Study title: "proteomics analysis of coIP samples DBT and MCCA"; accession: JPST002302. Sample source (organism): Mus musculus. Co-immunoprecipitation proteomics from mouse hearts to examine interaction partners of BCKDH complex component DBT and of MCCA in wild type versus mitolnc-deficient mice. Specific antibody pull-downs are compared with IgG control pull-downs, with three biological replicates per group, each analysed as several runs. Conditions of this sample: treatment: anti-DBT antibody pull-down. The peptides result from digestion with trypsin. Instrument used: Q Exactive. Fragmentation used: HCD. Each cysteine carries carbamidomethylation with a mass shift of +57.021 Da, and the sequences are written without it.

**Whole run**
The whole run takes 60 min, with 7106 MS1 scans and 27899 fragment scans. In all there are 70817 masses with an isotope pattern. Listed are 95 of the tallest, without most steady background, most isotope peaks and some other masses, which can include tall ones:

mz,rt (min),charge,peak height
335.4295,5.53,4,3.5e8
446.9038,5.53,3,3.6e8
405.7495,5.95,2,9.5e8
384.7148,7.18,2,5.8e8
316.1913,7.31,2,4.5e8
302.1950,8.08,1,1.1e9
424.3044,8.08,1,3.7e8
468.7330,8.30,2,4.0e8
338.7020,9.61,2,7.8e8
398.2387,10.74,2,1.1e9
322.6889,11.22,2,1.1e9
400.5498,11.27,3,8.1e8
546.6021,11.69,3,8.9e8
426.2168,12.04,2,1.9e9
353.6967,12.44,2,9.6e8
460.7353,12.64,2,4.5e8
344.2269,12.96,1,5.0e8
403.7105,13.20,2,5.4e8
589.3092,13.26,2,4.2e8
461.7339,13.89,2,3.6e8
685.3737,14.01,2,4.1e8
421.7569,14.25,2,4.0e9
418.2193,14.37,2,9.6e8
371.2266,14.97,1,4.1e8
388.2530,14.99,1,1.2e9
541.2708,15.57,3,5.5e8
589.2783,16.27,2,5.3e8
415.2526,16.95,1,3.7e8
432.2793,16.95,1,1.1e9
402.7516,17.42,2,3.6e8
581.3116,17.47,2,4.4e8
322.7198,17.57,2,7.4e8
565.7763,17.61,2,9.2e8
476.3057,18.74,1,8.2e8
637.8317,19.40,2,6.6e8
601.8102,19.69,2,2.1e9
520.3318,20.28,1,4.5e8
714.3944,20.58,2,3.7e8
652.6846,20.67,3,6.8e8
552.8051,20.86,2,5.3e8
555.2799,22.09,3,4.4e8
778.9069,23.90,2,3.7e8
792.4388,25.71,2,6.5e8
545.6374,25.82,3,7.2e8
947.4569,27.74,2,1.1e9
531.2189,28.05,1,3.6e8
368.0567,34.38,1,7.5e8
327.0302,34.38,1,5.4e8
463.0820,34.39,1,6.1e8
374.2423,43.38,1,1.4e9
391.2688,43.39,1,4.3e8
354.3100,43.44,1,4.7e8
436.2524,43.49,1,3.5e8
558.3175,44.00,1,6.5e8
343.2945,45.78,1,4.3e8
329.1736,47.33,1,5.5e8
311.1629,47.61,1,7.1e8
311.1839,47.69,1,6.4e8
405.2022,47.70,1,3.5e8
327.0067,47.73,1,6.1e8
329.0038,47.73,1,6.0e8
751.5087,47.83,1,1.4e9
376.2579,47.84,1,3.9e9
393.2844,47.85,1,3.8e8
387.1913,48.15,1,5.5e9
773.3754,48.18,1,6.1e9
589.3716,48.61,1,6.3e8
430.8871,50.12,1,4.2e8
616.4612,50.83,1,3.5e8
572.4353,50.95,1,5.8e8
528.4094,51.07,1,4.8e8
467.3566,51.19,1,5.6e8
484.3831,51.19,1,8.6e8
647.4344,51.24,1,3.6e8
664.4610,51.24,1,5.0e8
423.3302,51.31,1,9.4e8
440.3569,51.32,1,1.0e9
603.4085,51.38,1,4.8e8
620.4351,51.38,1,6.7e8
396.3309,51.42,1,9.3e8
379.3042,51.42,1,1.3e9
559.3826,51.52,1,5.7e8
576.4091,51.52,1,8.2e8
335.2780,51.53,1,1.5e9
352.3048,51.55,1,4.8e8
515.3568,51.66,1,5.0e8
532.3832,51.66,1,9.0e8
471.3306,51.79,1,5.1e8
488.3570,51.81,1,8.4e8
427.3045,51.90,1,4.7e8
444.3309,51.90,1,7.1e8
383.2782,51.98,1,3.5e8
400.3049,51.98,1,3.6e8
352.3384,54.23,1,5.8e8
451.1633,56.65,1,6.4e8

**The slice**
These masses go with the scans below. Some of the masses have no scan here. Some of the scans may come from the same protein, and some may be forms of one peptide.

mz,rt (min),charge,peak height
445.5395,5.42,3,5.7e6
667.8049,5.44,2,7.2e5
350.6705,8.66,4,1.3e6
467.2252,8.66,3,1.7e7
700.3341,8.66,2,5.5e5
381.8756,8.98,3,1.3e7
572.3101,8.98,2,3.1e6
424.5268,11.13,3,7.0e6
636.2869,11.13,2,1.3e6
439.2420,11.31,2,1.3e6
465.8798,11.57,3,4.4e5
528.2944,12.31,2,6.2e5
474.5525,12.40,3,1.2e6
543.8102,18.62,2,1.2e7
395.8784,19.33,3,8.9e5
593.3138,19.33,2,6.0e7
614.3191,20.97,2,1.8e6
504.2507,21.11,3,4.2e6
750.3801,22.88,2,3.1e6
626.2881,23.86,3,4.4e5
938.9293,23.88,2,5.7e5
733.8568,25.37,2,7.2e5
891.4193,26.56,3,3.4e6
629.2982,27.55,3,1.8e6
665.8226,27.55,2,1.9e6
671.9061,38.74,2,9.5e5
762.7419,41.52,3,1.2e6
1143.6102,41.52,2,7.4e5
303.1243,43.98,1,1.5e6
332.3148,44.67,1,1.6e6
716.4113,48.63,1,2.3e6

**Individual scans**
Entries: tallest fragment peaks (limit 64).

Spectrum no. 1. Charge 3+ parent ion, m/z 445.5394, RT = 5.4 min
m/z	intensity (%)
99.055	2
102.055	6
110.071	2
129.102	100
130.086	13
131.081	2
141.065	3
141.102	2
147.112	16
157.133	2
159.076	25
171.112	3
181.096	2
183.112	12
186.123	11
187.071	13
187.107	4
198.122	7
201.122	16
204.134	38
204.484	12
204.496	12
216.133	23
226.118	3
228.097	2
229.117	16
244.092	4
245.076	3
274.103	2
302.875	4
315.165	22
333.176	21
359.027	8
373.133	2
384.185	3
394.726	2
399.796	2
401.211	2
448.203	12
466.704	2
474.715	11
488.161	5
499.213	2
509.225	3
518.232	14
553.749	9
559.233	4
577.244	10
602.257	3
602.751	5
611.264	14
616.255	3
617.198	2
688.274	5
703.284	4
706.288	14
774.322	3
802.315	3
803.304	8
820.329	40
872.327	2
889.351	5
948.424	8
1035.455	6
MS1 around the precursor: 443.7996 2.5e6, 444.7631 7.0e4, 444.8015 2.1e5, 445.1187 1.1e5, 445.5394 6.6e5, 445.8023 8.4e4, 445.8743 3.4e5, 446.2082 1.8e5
Fragment ions: 102.055 E immonium; 129.102 y_1-H2O; 130.086 y_1-NH3; 131.081 internal-AS-CO; 141.065 internal-AS-H2O; 147.112 y_1; 159.076 internal-AS; 186.123 y_2-H2O; 187.071 internal-DA; 187.107 y_2-NH3; 198.122 internal-SK-H2O; 201.122 a_2; 204.134 y_2; 216.133 internal-SK; 229.117 b_2; 244.092 internal-NE; 245.076 internal-ED; 274.103 internal-DAS; 315.165 b_6++; 333.176 y_3; 373.133 internal-NEE; 401.211 internal-ASKN; 448.203 y_4; 474.715 y_8++; 488.161 internal-NEED; 509.225 y_9-H2O++; 518.232 y_9++; 553.749 y_10++; 559.233 y_5-H2O; 577.244 y_5; 602.257 y_11-H2O++; 602.751 y_11-NH3++; 611.264 y_11++; 688.274 y_6-H2O; 706.288 y_6; 802.315 y_7-H2O; 803.304 y_7-NH3; 820.329 y_7; 948.424 y_8; 1035.455 y_9
Sequence: IDASKNEEDEGK [99%]
From: a variant or close relative of Heterogeneous nuclear ribonucleoprotein D0 (Hnrnpd, Q60668)

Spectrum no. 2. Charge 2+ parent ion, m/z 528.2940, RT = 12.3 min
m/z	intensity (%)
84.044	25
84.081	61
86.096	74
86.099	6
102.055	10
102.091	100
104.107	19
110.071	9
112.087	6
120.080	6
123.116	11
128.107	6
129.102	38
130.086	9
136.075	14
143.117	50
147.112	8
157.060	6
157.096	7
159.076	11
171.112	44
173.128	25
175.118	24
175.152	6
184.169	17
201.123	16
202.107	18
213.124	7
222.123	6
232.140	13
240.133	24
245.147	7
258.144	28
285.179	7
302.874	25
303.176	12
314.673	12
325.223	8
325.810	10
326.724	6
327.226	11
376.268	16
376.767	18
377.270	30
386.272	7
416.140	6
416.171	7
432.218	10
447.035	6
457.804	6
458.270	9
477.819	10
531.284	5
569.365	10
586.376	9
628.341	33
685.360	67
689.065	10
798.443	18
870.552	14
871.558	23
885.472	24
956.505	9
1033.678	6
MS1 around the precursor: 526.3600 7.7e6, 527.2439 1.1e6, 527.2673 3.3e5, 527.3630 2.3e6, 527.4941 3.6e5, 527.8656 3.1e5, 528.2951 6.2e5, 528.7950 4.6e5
Fragment ions: 84.044 E-H2O immonium; 86.096 L/I immonium; 102.055 E immonium; 112.087 R-NH3 immonium; 143.117 a_2; 171.112 b_2; 175.118 y_1; 240.133 b_3-H2O; 258.144 b_3; 303.176 y_2; 314.673 y_5++; 432.218 y_3; 531.284 y_4; 628.341 y_5; 685.360 y_6; 798.443 y_7; 885.472 y_8; 956.505 y_9
Sequence: VASLGPVEQR [99%]
From: Protein arginine methyltransferase NDUFAF7, mitochondrial (Ndufaf7, Q9CWG8)

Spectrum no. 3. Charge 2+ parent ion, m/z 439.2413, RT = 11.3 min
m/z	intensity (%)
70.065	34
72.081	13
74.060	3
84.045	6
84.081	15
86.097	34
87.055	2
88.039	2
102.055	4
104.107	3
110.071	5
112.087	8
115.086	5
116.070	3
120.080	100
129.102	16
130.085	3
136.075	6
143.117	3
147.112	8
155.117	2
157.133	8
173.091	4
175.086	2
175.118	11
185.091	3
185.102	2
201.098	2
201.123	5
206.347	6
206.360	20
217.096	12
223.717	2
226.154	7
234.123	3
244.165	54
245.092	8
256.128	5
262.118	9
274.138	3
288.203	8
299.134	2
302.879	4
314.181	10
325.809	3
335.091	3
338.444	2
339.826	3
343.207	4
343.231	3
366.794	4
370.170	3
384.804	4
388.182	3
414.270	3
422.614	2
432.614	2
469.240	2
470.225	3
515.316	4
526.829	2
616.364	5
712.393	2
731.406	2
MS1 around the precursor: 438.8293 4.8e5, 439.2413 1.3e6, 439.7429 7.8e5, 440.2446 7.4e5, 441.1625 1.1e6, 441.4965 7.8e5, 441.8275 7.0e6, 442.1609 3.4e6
Fragment ions: 70.065 P immonium; 72.081 V immonium; 74.060 T immonium; 84.081 K-NH3 immonium; 87.055 N immonium; 120.080 F immonium; 129.102 y_1-H2O; 130.085 y_1-NH3; 147.112 y_1; 173.091 internal-TA; 226.154 y_2-H2O; 234.123 a_2; 244.165 y_2; 245.092 b_2-NH3; 256.128 internal-TTA-H2O; 262.118 b_2; 274.138 internal-TTA; 343.231 y_3; 388.182 internal-NTTA; 414.270 y_4; 515.316 y_5; 616.364 y_6; 712.393 y_7-H2O
Sequence: FNTTAVPK [99%]
From: Myozenin-2 (Myoz2, Q9JJW5)

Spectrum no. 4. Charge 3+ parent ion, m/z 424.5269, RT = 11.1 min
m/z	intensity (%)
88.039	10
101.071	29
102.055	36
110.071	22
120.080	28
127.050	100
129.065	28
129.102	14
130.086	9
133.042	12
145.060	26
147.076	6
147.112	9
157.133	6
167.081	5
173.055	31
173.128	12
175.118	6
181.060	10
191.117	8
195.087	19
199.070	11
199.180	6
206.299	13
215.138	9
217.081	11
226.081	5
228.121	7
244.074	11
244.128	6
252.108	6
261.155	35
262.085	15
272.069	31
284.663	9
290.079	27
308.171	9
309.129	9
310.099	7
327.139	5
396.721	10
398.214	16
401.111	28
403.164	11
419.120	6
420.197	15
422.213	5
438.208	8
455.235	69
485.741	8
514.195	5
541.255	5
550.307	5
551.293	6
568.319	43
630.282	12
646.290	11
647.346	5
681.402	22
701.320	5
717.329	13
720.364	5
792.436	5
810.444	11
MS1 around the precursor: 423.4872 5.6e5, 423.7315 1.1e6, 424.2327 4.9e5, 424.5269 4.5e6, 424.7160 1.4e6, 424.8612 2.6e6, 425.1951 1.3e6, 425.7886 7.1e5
Fragment ions: 88.039 D immonium; 102.055 E immonium; 110.071 H immonium; 129.102 y_1-H2O; 130.086 y_1-NH3; 133.042 C(cam) immonium; 145.060 a_2; 147.112 y_1; 173.055 b_2; 228.121 y_4++; 244.128 y_2-NH3; 261.155 y_2; 284.663 y_5++; 308.171 internal-LGH; 309.129 internal-GHN; 396.721 y_7-H2O++; 398.214 y_3; 401.111 internal-ECE-H2O; 403.164 internal-CEL; 419.120 internal-ECE; 422.213 internal-LGHN; 438.208 y_4-NH3; 455.235 y_4; 485.741 y_8++; 541.255 y_9-H2O++; 551.293 y_5-NH3; 568.319 y_5; 681.402 y_6; 792.436 y_7-H2O; 810.444 y_7
Sequence: GDECELLGHNK [99%]
From: Elongation factor Tu, mitochondrial (Tufm, Q8BFR5)

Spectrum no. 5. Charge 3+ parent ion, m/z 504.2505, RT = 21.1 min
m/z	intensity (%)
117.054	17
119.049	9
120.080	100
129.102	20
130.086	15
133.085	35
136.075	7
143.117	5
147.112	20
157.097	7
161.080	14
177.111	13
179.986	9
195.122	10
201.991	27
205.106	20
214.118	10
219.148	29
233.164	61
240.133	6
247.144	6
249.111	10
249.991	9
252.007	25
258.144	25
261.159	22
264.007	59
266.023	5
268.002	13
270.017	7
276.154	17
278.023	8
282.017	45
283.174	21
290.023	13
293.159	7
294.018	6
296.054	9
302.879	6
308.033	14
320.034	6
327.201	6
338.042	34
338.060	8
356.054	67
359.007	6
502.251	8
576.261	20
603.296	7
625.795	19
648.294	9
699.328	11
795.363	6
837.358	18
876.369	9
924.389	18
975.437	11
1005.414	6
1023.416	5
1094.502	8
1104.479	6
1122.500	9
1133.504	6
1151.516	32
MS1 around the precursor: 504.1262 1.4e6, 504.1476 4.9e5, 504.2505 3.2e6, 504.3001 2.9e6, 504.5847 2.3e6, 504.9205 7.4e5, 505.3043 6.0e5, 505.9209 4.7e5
Fragment ions: none
Sequence: no confident match

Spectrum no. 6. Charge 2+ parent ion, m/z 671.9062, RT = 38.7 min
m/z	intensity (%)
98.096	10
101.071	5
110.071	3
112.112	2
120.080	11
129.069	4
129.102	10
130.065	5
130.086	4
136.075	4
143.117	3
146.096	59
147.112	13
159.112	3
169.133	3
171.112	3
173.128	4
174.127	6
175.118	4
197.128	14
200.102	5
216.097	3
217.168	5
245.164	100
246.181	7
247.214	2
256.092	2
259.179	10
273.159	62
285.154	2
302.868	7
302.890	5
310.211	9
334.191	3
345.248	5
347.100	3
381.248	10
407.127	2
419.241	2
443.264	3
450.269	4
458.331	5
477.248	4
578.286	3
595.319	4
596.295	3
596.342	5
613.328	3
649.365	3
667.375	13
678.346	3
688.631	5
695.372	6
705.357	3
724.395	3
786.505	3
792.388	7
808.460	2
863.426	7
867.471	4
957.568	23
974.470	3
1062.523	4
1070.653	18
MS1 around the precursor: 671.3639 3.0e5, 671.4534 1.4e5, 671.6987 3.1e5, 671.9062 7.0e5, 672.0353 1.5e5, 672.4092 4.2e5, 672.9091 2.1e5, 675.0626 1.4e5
Fragment ions: 98.096 a_1; 120.080 F immonium; 129.102 y_1-H2O; 130.086 y_1-NH3; 143.117 internal-IG-CO; 147.112 y_1; 171.112 internal-IG; 216.097 internal-NT; 245.164 a_2; 246.181 y_2; 273.159 b_2; 285.154 internal-IGN; 345.248 y_3; 443.264 b_4; 458.331 y_4; 786.505 y_7; 867.471 b_8-H2O; 957.568 y_9; 1070.653 y_10
Sequence: (+26)-VFIGNLNTLVVK [85%]; alternatively something unlisted [15%]
From: Heterogeneous nuclear ribonucleoproteins C1/C2 (Hnrnpc, Q9Z204)

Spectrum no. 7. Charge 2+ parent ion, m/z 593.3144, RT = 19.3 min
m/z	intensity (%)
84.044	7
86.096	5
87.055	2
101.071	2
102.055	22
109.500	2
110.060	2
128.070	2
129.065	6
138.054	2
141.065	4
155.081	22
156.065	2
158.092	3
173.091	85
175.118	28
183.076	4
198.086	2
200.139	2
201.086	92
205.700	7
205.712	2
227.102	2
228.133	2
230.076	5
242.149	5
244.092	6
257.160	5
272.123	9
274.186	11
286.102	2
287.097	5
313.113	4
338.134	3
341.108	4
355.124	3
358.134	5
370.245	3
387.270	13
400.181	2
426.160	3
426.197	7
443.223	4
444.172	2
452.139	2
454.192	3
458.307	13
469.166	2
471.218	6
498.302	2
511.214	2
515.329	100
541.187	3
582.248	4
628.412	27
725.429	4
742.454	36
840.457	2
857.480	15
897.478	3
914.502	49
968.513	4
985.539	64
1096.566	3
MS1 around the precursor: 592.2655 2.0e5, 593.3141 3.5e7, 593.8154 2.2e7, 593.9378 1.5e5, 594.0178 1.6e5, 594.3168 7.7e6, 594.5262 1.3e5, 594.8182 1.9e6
Fragment ions: 84.044 E-H2O immonium; 86.096 L/I immonium; 87.055 N immonium; 101.071 internal-AG-CO; 102.055 E immonium; 129.065 internal-AG; 158.092 y_1-NH3; 173.091 a_2; 175.118 y_1; 183.076 b_2-H2O; 200.139 internal-NL-CO; 201.086 b_2; 228.133 internal-NL; 230.076 internal-DN; 242.149 internal-LGA; 244.092 internal-AGD; 257.160 y_2-NH3; 272.123 b_3; 274.186 y_2; 287.097 internal-GDN; 358.134 internal-AGDN; 370.245 y_3-NH3; 387.270 y_3; 400.181 internal-GDNL; 426.160 b_5-H2O; 444.172 b_5; 458.307 y_4; 498.302 y_5-NH3; 515.329 y_5; 541.187 b_6-NH3; 628.412 y_6; 725.429 y_7-NH3; 742.454 y_7; 840.457 y_8-NH3; 857.480 y_8; 897.478 y_9-NH3; 914.502 y_9; 968.513 y_10-NH3; 985.539 y_10; 1096.566 y_11-H2O
Sequence: AEAGDNLGALVR [99%]
From: Elongation factor Tu, mitochondrial (Tufm, Q8BFR5)

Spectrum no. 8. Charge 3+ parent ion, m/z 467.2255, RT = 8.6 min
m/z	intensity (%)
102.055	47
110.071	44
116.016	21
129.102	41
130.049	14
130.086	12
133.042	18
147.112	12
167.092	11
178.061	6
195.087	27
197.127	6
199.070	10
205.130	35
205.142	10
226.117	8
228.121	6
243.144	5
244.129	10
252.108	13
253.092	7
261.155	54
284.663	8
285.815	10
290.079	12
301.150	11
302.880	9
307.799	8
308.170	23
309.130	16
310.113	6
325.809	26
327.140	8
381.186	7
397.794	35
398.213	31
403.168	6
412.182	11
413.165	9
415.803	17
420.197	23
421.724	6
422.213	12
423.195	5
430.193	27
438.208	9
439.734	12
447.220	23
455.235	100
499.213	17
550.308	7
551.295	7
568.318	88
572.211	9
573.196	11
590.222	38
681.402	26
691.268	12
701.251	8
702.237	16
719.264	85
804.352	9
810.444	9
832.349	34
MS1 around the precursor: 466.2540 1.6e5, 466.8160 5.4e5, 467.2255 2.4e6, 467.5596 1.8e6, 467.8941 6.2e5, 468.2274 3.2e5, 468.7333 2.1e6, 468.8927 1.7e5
Relative to scan 4, the neutral mass is about 128.10 Da heavier. The peaks in common include scan 4's y_2, y_3, y_4, y_4++, y_5, y_5++, y_6 and y_7. Shifted by that mass: that scan's b_2 to 301.150 (b_3 here).
Fragment ions: 102.055 E immonium; 110.071 H immonium; 129.102 y_1-H2O; 130.086 y_1-NH3; 133.042 C(cam) immonium; 147.112 y_1; 167.092 internal-GH-CO; 195.087 internal-GH; 228.121 y_4++; 243.144 y_2-H2O; 244.129 y_2-NH3; 252.108 internal-HN; 261.155 y_2; 284.663 y_5++; 290.079 internal-EC; 301.150 b_3; 308.170 internal-LGH; 309.130 internal-GHN; 381.186 y_3-NH3; 398.213 y_3; 412.182 b_4-H2O; 413.165 b_4-NH3; 422.213 internal-LGHN; 430.193 b_4; 438.208 y_4-NH3; 455.235 y_4; 551.295 y_5-NH3; 568.318 y_5; 572.211 b_5-H2O; 573.196 b_5-NH3; 590.222 b_5; 681.402 y_6; 691.268 a_6; 701.251 b_6-H2O; 702.237 b_6-NH3; 719.264 b_6; 804.352 a_7; 810.444 y_7; 832.349 b_7
Sequence: KGDECELLGHNK [99%]
From: Elongation factor Tu, mitochondrial (Tufm, Q8BFR5)

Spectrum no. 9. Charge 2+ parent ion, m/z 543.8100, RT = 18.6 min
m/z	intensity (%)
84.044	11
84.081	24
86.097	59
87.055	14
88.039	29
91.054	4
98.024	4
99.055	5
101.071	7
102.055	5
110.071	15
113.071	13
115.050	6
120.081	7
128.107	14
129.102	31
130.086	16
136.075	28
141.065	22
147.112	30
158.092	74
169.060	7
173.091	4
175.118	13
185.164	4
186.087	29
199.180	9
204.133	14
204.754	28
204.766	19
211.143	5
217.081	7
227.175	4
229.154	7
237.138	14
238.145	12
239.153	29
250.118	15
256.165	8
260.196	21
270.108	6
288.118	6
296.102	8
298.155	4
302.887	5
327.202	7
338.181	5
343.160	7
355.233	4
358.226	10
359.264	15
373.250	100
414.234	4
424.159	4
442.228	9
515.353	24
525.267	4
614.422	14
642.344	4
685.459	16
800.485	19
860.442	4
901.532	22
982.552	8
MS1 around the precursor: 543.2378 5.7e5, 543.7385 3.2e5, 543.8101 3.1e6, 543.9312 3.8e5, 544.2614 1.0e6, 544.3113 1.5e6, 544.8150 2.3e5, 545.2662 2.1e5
Fragment ions: 84.081 K-NH3 immonium; 86.097 L/I immonium; 87.055 a_1; 88.039 D immonium; 129.102 y_1-H2O; 130.086 y_1-NH3; 147.112 y_1; 158.092 a_2; 169.060 b_2-NH3; 186.087 b_2; 256.165 internal-VGV; 260.196 y_2; 270.108 b_3-NH3; 288.118 internal-ATD; 327.202 internal-AVGV; 343.160 internal-DAVG; 355.233 internal-VGVV; 359.264 y_3; 515.353 y_5; 614.422 y_6; 685.459 y_7; 800.485 y_8; 901.532 y_9
Sequence: NATDAVGVVLK [99%]
From: Small ribosomal subunit protein mS29 (Dap3, Q9ER88)

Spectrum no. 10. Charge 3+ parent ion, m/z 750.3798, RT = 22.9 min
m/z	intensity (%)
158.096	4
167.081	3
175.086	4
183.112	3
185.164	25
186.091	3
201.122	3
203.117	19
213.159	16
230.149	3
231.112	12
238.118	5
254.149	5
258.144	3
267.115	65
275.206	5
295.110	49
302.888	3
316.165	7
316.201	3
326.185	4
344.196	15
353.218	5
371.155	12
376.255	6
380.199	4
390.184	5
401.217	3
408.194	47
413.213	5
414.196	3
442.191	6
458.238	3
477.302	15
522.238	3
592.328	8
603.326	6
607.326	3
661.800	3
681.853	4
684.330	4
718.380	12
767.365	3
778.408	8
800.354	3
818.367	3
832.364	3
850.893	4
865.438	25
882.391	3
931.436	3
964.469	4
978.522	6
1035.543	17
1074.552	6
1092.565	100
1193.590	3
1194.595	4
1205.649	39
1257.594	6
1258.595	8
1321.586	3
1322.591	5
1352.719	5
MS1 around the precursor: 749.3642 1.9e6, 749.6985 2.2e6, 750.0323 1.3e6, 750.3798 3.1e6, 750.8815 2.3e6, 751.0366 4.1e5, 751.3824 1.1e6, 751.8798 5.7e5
Fragment ions: none
Sequence: not identified

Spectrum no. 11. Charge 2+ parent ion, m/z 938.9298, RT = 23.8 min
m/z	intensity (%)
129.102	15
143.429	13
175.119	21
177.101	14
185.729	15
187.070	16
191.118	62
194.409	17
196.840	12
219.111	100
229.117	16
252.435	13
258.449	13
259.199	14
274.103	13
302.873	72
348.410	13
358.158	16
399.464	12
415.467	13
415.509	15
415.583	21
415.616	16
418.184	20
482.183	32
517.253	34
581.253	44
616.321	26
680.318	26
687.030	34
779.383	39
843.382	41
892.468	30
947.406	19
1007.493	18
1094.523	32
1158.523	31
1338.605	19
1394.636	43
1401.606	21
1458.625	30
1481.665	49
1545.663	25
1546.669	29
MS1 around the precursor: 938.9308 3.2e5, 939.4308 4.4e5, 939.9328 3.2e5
Fragment ions: 175.119 y_1; 191.118 a_2; 219.111 b_2; 274.103 internal-GES; 418.184 y_3-CH4SO; 482.183 y_3; 517.253 y_4-CH4SO; 581.253 y_4; 616.321 y_5-CH4SO; 680.318 y_5; 779.383 y_6-CH4SO; 843.382 y_6; 892.468 y_7-CH4SO; 1007.493 y_8-CH4SO; 1094.523 y_9-CH4SO; 1158.523 y_9; 1394.636 y_13-CH4SO; 1401.606 y_12; 1458.625 y_13; 1481.665 y_14-CH4SO; 1545.663 y_14; 1546.669 y_14 M+1
Sequence: AFISGGGESDIYVVM(ox)CR [99%]
From: Isobutyryl-CoA dehydrogenase, mitochondrial (Acad8, Q9D7B6)

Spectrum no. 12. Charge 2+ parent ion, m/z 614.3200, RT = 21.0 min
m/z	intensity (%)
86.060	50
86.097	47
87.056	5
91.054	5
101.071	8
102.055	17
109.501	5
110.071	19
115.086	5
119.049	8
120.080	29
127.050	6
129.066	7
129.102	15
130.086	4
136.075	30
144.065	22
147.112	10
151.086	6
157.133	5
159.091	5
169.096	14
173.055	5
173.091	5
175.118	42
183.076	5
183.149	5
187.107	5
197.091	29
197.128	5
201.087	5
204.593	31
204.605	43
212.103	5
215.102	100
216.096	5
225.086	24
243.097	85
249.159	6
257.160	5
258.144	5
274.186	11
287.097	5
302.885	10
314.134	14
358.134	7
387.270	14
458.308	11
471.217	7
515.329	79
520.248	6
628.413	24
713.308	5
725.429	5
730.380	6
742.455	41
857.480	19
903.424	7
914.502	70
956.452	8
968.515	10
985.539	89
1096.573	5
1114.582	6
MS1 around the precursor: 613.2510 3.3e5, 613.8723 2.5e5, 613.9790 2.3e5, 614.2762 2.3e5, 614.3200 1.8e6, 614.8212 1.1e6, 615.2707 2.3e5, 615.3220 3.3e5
Against scan 7, the neutral mass is about 42.01 Da heavier. Shared peaks include scan 7's y_3, y_4, y_5, y_6, y_7, y_8, y_9 and y_10. Shifted by that mass: that scan's b_2 to 243.097, b_3 to 314.134.
Fragment ions: 86.060 a_1; 86.097 L/I immonium; 87.056 N immonium; 101.071 internal-AG-CO; 102.055 E immonium; 129.066 internal-AG; 173.055 internal-GD; 173.091 internal-EA-CO; 175.118 y_1; 183.076 internal-EA-H2O; 201.087 internal-EA; 215.102 a_2; 225.086 b_2-H2O; 243.097 b_2; 257.160 y_2-NH3; 274.186 y_2; 287.097 internal-GDN; 314.134 b_3; 358.134 internal-AGDN; 387.270 y_3; 458.308 y_4; 515.329 y_5; 628.413 y_6; 713.308 b_7; 725.429 y_7-NH3; 742.455 y_7; 857.480 y_8; 914.502 y_9; 968.515 y_10-NH3; 985.539 y_10; 1096.573 y_11-H2O; 1114.582 y_11
Sequence: (ac)-AEAGDNLGALVR [85%]; alternatively something unlisted [15%]
From: Elongation factor Tu, mitochondrial (Tufm, Q8BFR5)

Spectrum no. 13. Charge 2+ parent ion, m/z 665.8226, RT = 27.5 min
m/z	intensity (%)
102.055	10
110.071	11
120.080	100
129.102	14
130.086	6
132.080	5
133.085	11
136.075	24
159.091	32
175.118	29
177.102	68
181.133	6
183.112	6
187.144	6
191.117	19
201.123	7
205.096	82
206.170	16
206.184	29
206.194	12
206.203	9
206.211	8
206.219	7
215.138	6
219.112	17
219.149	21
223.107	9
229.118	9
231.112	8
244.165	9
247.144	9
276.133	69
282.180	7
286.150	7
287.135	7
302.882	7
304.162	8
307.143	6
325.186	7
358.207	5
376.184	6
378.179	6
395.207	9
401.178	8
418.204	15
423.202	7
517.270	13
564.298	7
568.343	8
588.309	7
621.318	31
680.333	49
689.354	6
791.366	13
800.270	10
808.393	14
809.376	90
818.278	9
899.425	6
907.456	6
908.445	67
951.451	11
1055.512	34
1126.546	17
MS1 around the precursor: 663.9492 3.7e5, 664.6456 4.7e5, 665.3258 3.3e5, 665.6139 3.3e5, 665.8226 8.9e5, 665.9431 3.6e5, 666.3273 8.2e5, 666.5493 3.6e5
Fragment ions: 102.055 E immonium; 120.080 F immonium; 136.075 Y immonium; 175.118 y_1; 177.102 a_2; 191.117 internal-FA-CO; 201.123 internal-VQ(deam)-CO; 205.096 b_2; 219.112 internal-FA; 219.149 internal-FV-CO; 229.118 internal-VQ(deam); 247.144 internal-FV; 276.133 b_3; 286.150 y_2-H2O; 287.135 y_2-NH3; 304.162 y_2; 376.184 internal-FVQ(deam); 395.207 a_4; 401.178 y_3-NH3; 418.204 y_3; 423.202 b_4; 517.270 y_4; 680.333 y_5; 791.366 y_6-H2O; 809.376 y_6; 908.445 y_7; 1055.512 y_8; 1126.546 y_9
Sequence: GFAFVQ(deam)YVNER [98%]
From: Heterogeneous nuclear ribonucleoproteins C1/C2 (Hnrnpc, Q9Z204)

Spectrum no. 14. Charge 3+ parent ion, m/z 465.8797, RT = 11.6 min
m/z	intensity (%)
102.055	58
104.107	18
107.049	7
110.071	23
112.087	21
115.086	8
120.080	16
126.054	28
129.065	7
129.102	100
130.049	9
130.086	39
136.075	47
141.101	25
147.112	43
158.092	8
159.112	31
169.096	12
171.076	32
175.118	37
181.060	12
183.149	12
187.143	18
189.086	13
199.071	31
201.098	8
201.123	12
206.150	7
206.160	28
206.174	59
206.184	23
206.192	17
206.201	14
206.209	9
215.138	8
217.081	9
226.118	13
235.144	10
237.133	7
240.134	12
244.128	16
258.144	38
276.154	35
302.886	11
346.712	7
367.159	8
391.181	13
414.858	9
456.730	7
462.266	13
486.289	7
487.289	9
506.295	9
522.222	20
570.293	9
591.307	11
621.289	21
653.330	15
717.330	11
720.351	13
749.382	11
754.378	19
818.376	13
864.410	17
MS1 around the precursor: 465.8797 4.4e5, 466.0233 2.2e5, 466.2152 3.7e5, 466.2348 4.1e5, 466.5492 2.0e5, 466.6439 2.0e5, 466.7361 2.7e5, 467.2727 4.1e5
Fragment ions: 102.055 a_1; 129.102 y_1-H2O; 130.086 y_1-NH3; 147.112 y_1; 189.086 a_2; 199.071 b_2-H2O; 217.081 b_2; 258.144 y_2-H2O; 276.154 y_2; 391.181 y_3; 522.222 y_4; 621.289 y_5; 749.382 y_6; 864.410 y_7
Sequence: ESESVDKVMDQ(deam)K [99%]
From: Heterogeneous nuclear ribonucleoprotein D0 (Hnrnpd, Q60668)

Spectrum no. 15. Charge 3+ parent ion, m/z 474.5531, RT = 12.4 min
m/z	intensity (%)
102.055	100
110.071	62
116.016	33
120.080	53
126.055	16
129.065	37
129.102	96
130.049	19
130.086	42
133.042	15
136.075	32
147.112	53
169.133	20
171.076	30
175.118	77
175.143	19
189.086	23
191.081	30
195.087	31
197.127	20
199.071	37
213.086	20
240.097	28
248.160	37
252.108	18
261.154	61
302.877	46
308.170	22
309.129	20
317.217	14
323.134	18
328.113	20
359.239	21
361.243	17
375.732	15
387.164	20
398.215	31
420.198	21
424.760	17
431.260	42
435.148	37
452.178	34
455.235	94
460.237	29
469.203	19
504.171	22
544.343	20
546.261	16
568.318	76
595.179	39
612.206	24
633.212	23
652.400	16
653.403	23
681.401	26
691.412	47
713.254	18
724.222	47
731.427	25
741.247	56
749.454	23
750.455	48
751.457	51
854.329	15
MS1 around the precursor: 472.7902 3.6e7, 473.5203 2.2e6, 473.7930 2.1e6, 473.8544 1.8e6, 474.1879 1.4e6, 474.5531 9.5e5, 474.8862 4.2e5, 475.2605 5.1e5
Against scan 8, the neutral mass is about 21.98 Da heavier. Shared peaks include scan 8's y_1, y_2, y_3, y_4, y_5 and y_6. Shifted by that mass: that scan's b_3 to 323.134, b_4 to 452.178, b_5 to 612.206, b_6 to 741.247, b_7 to 854.329.
Fragment ions: 102.055 E immonium; 110.071 H immonium; 129.102 y_1-H2O; 130.086 y_1-NH3; 133.042 C(cam) immonium; 147.112 y_1; 261.154 y_2; 308.170 internal-LGH; 309.129 internal-GHN; 323.134 b_3; 398.215 y_3; 435.148 b_4-NH3; 452.178 b_4; 455.235 y_4; 568.318 y_5; 595.179 b_5-NH3; 612.206 b_5; 681.401 y_6; 713.254 a_6; 724.222 b_6-NH3; 741.247 b_6; 854.329 b_7
Sequence: KGDECELLGHNK plus a sodium ion in place of a proton (+21.982 Da), site not determined [90%]
From: Elongation factor Tu, mitochondrial (Tufm, Q8BFR5)

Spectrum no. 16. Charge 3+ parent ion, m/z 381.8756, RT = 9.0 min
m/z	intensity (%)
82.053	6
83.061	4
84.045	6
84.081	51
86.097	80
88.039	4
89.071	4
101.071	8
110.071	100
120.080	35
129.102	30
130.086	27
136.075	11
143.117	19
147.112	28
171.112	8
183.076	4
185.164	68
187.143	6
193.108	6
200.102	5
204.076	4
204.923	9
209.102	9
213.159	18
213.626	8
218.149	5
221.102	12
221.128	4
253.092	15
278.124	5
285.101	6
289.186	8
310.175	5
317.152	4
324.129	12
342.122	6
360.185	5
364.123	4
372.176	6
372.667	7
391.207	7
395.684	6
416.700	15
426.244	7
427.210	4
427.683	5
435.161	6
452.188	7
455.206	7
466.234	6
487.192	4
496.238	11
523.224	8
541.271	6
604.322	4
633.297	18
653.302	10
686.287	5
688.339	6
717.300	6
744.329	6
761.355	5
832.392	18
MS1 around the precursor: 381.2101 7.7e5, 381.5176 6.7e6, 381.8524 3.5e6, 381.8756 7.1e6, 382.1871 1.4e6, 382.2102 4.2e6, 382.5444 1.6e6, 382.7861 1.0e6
Fragment ions: 84.045 Q-NH3 immonium; 84.081 K-NH3 immonium; 86.097 L/I immonium; 88.039 D immonium; 101.071 Q immonium; 110.071 H immonium; 129.102 y_1-H2O; 130.086 y_1-NH3; 136.075 Y immonium; 143.117 internal-VA-CO; 147.112 y_1; 171.112 internal-VA; 185.164 a_2; 200.102 internal-AQ; 213.159 b_2; 253.092 internal-HD; 310.175 y_2; 317.152 y_5++; 324.129 internal-HDA; 372.176 y_6-H2O++; 372.667 y_6-NH3++; 416.700 y_7++; 452.188 internal-AQHD; 466.234 y_8++; 487.192 internal-HDAY; 496.238 y_4; 633.297 y_5; 744.329 y_6-NH3; 761.355 y_6; 832.392 y_7
Sequence: VLVAQHDAYK [99%]
From: Electron transfer flavoprotein subunit alpha, mitochondrial (Etfa, Q99LC5)
Another precursor seems to contribute: HM(ox)GLFDHAAK [z=3] - 218.149 y_2; 285.101 b_2; 289.186 y_3; 342.122 b_3; 426.244 y_4; 455.206 b_4; 541.271 y_5; 688.339 y_6; 717.300 b_6

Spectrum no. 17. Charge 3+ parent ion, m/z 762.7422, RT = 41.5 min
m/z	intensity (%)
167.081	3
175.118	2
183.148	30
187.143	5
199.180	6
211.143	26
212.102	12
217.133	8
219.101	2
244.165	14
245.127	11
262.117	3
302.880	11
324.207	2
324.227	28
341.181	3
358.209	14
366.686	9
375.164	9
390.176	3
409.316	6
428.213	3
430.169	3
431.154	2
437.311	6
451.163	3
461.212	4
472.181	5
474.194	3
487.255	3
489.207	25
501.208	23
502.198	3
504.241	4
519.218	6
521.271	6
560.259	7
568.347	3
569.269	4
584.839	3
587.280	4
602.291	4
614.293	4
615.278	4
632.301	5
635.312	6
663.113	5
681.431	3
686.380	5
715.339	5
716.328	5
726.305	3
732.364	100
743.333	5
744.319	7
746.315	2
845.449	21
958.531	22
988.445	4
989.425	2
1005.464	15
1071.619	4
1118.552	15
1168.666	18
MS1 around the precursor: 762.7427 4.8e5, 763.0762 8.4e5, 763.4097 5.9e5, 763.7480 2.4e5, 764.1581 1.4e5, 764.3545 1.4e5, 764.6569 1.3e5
Fragment ions: 183.148 internal-LP-CO; 211.143 internal-LP; 212.102 internal-PN; 217.133 internal-PF-CO; 244.165 y_2; 245.127 internal-PF; 262.117 internal-FN; 324.227 internal-LPI; 341.181 y_3-NH3; 358.209 y_3; 366.686 y_6++; 375.164 internal-PNY; 390.176 internal-GFNA; 428.213 internal-NALE; 430.169 b_4-H2O; 431.154 b_4-NH3; 437.311 internal-LPIL; 487.255 internal-LEPF; 489.207 internal-PNYN; 501.208 b_5-H2O; 504.241 y_4-NH3; 519.218 b_5; 521.271 y_4; 568.347 internal-PFLPI; 584.839 y_10++; 614.293 b_6-H2O; 615.278 b_6-NH3; 632.301 b_6; 635.312 y_5; 681.431 internal-PFLPIL; 715.339 y_6-NH3; 732.364 y_6; 743.333 b_7-H2O; 744.319 b_7-NH3; 845.449 y_7; 958.531 y_8; 988.445 b_9-NH3; 1005.464 b_9; 1071.619 y_9; 1118.552 b_10; 1168.666 y_10
Sequence: EGFNALEPFLPILIPNYNPK [99%]
From: Small ribosomal subunit protein mS29 (Dap3, Q9ER88)

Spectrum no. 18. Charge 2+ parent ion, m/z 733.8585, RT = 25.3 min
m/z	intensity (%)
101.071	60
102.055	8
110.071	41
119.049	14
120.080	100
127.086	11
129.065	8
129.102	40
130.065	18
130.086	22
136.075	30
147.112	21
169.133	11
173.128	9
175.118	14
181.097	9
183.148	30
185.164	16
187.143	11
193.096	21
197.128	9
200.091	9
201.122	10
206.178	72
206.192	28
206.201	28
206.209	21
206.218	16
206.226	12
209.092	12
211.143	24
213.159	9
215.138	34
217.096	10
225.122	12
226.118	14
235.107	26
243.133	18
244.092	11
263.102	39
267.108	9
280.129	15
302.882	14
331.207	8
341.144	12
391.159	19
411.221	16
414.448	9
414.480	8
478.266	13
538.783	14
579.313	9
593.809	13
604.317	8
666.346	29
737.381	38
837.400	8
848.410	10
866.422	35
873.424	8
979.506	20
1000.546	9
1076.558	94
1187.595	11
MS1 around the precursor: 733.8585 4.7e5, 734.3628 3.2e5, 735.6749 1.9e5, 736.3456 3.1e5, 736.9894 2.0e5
Fragment ions: 101.071 Q immonium; 102.055 E immonium; 120.080 F immonium; 129.102 y_1-H2O; 130.086 y_1-NH3; 147.112 y_1; 235.107 a_2; 263.102 b_2; 341.144 internal-DQP; 391.159 b_3; 411.221 internal-PLEA; 478.266 y_3; 538.783 y_9++; 579.313 y_4; 593.809 y_10-H2O++; 666.346 y_5; 737.381 y_6; 848.410 y_7-H2O; 866.422 y_7; 979.506 y_8; 1076.558 y_9; 1187.595 y_10-NH3
Sequence: FDQPLEASTW(diox)LK [90%]
From: Small ribosomal subunit protein mS29 (Dap3, Q9ER88)

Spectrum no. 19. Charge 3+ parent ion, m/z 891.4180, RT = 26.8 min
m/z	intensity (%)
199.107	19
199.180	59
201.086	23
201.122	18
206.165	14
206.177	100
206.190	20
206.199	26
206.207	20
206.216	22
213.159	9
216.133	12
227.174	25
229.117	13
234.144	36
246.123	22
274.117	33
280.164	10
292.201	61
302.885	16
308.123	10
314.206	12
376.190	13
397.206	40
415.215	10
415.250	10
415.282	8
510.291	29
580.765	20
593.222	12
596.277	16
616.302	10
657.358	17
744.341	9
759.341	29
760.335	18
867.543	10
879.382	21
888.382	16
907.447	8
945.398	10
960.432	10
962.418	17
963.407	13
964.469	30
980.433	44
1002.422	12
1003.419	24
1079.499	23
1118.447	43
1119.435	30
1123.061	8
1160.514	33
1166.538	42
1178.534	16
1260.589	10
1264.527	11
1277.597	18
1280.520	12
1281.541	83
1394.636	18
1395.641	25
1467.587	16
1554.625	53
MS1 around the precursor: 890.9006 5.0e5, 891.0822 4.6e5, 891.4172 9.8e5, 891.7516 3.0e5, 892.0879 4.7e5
Fragment ions: 201.122 a_2; 229.117 b_2; 759.341 b_7; 888.382 b_8; 907.447 y_8; 964.469 y_9; 1003.419 b_9; 1178.534 y_21-NH3++
Sequence: IDASKN(deam)EEDEGKMFIGGLSWDTTK [70%]; alternatively something unlisted [30%]
From: a variant or close relative of Heterogeneous nuclear ribonucleoprotein D0 (Hnrnpd, Q60668), if the peptide is right

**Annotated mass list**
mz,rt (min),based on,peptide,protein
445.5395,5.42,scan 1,IDASKNEEDEGK,a variant or close relative of Hnrnpd
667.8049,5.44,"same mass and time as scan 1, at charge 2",IDASKNEEDEGK,a variant or close relative of Hnrnpd
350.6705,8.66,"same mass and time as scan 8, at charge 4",KGDECELLGHNK,Tufm
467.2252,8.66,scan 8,KGDECELLGHNK,Tufm
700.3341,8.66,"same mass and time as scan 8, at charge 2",KGDECELLGHNK,Tufm
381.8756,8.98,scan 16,VLVAQHDAYK,Etfa
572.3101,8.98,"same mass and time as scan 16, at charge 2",VLVAQHDAYK,Etfa
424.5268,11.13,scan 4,GDECELLGHNK,Tufm
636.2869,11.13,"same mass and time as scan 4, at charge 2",GDECELLGHNK,Tufm
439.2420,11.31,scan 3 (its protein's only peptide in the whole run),FNTTAVPK,Myoz2 (rests on one peptide)
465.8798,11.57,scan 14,ESESVDKVMDQ(deam)K,Hnrnpd
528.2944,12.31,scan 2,VASLGPVEQR,Ndufaf7
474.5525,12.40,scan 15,"KGDECELLGHNK plus a sodium ion in place of a proton (+21.982 Da), site not determined",Tufm
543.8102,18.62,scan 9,NATDAVGVVLK,Dap3
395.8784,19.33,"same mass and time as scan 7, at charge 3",AEAGDNLGALVR,Tufm
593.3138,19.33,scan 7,AEAGDNLGALVR,Tufm
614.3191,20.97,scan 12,(ac)-AEAGDNLGALVR,Tufm
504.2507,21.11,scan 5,unknown,-
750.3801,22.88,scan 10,unknown,-
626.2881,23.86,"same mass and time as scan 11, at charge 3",AFISGGGESDIYVVM(ox)CR,Acad8
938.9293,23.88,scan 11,AFISGGGESDIYVVM(ox)CR,Acad8
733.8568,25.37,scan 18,FDQPLEASTW(diox)LK,Dap3
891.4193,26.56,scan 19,IDASKN(deam)EEDEGKMFIGGLSWDTTK (uncertain),"a variant or close relative of Hnrnpd, if the peptide is right"
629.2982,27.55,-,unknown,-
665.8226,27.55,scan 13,GFAFVQ(deam)YVNER,Hnrnpc
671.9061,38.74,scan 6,(+26)-VFIGNLNTLVVK,Hnrnpc
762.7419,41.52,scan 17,EGFNALEPFLPILIPNYNPK,Dap3
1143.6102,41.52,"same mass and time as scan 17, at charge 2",EGFNALEPFLPILIPNYNPK,Dap3
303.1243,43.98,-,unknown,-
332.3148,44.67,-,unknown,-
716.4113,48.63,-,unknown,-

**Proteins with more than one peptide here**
- Scans 1 and 14: 2 peptides of Heterogeneous nuclear ribonucleoprotein D0 (Hnrnpd, Q60668) or of its close relatives. Scan 19 may belong here too.
- Scans 4, 7, 8, 12 and 15: 3 peptides of Elongation factor Tu, mitochondrial (Tufm, Q8BFR5). These scans cover residues 286-297 and 316-327 of its 452 residues.
- Scans 6 and 13: 2 peptides of Heterogeneous nuclear ribonucleoproteins C1/C2 (Hnrnpc, Q9Z204). These scans cover residues 18-29 and 51-61 of its 313 residues.
- Scans 9, 17 and 18: 3 peptides of Small ribosomal subunit protein mS29 (Dap3, Q9ER88). These scans cover residues 171-182, 228-238 and 325-344 of its 391 residues.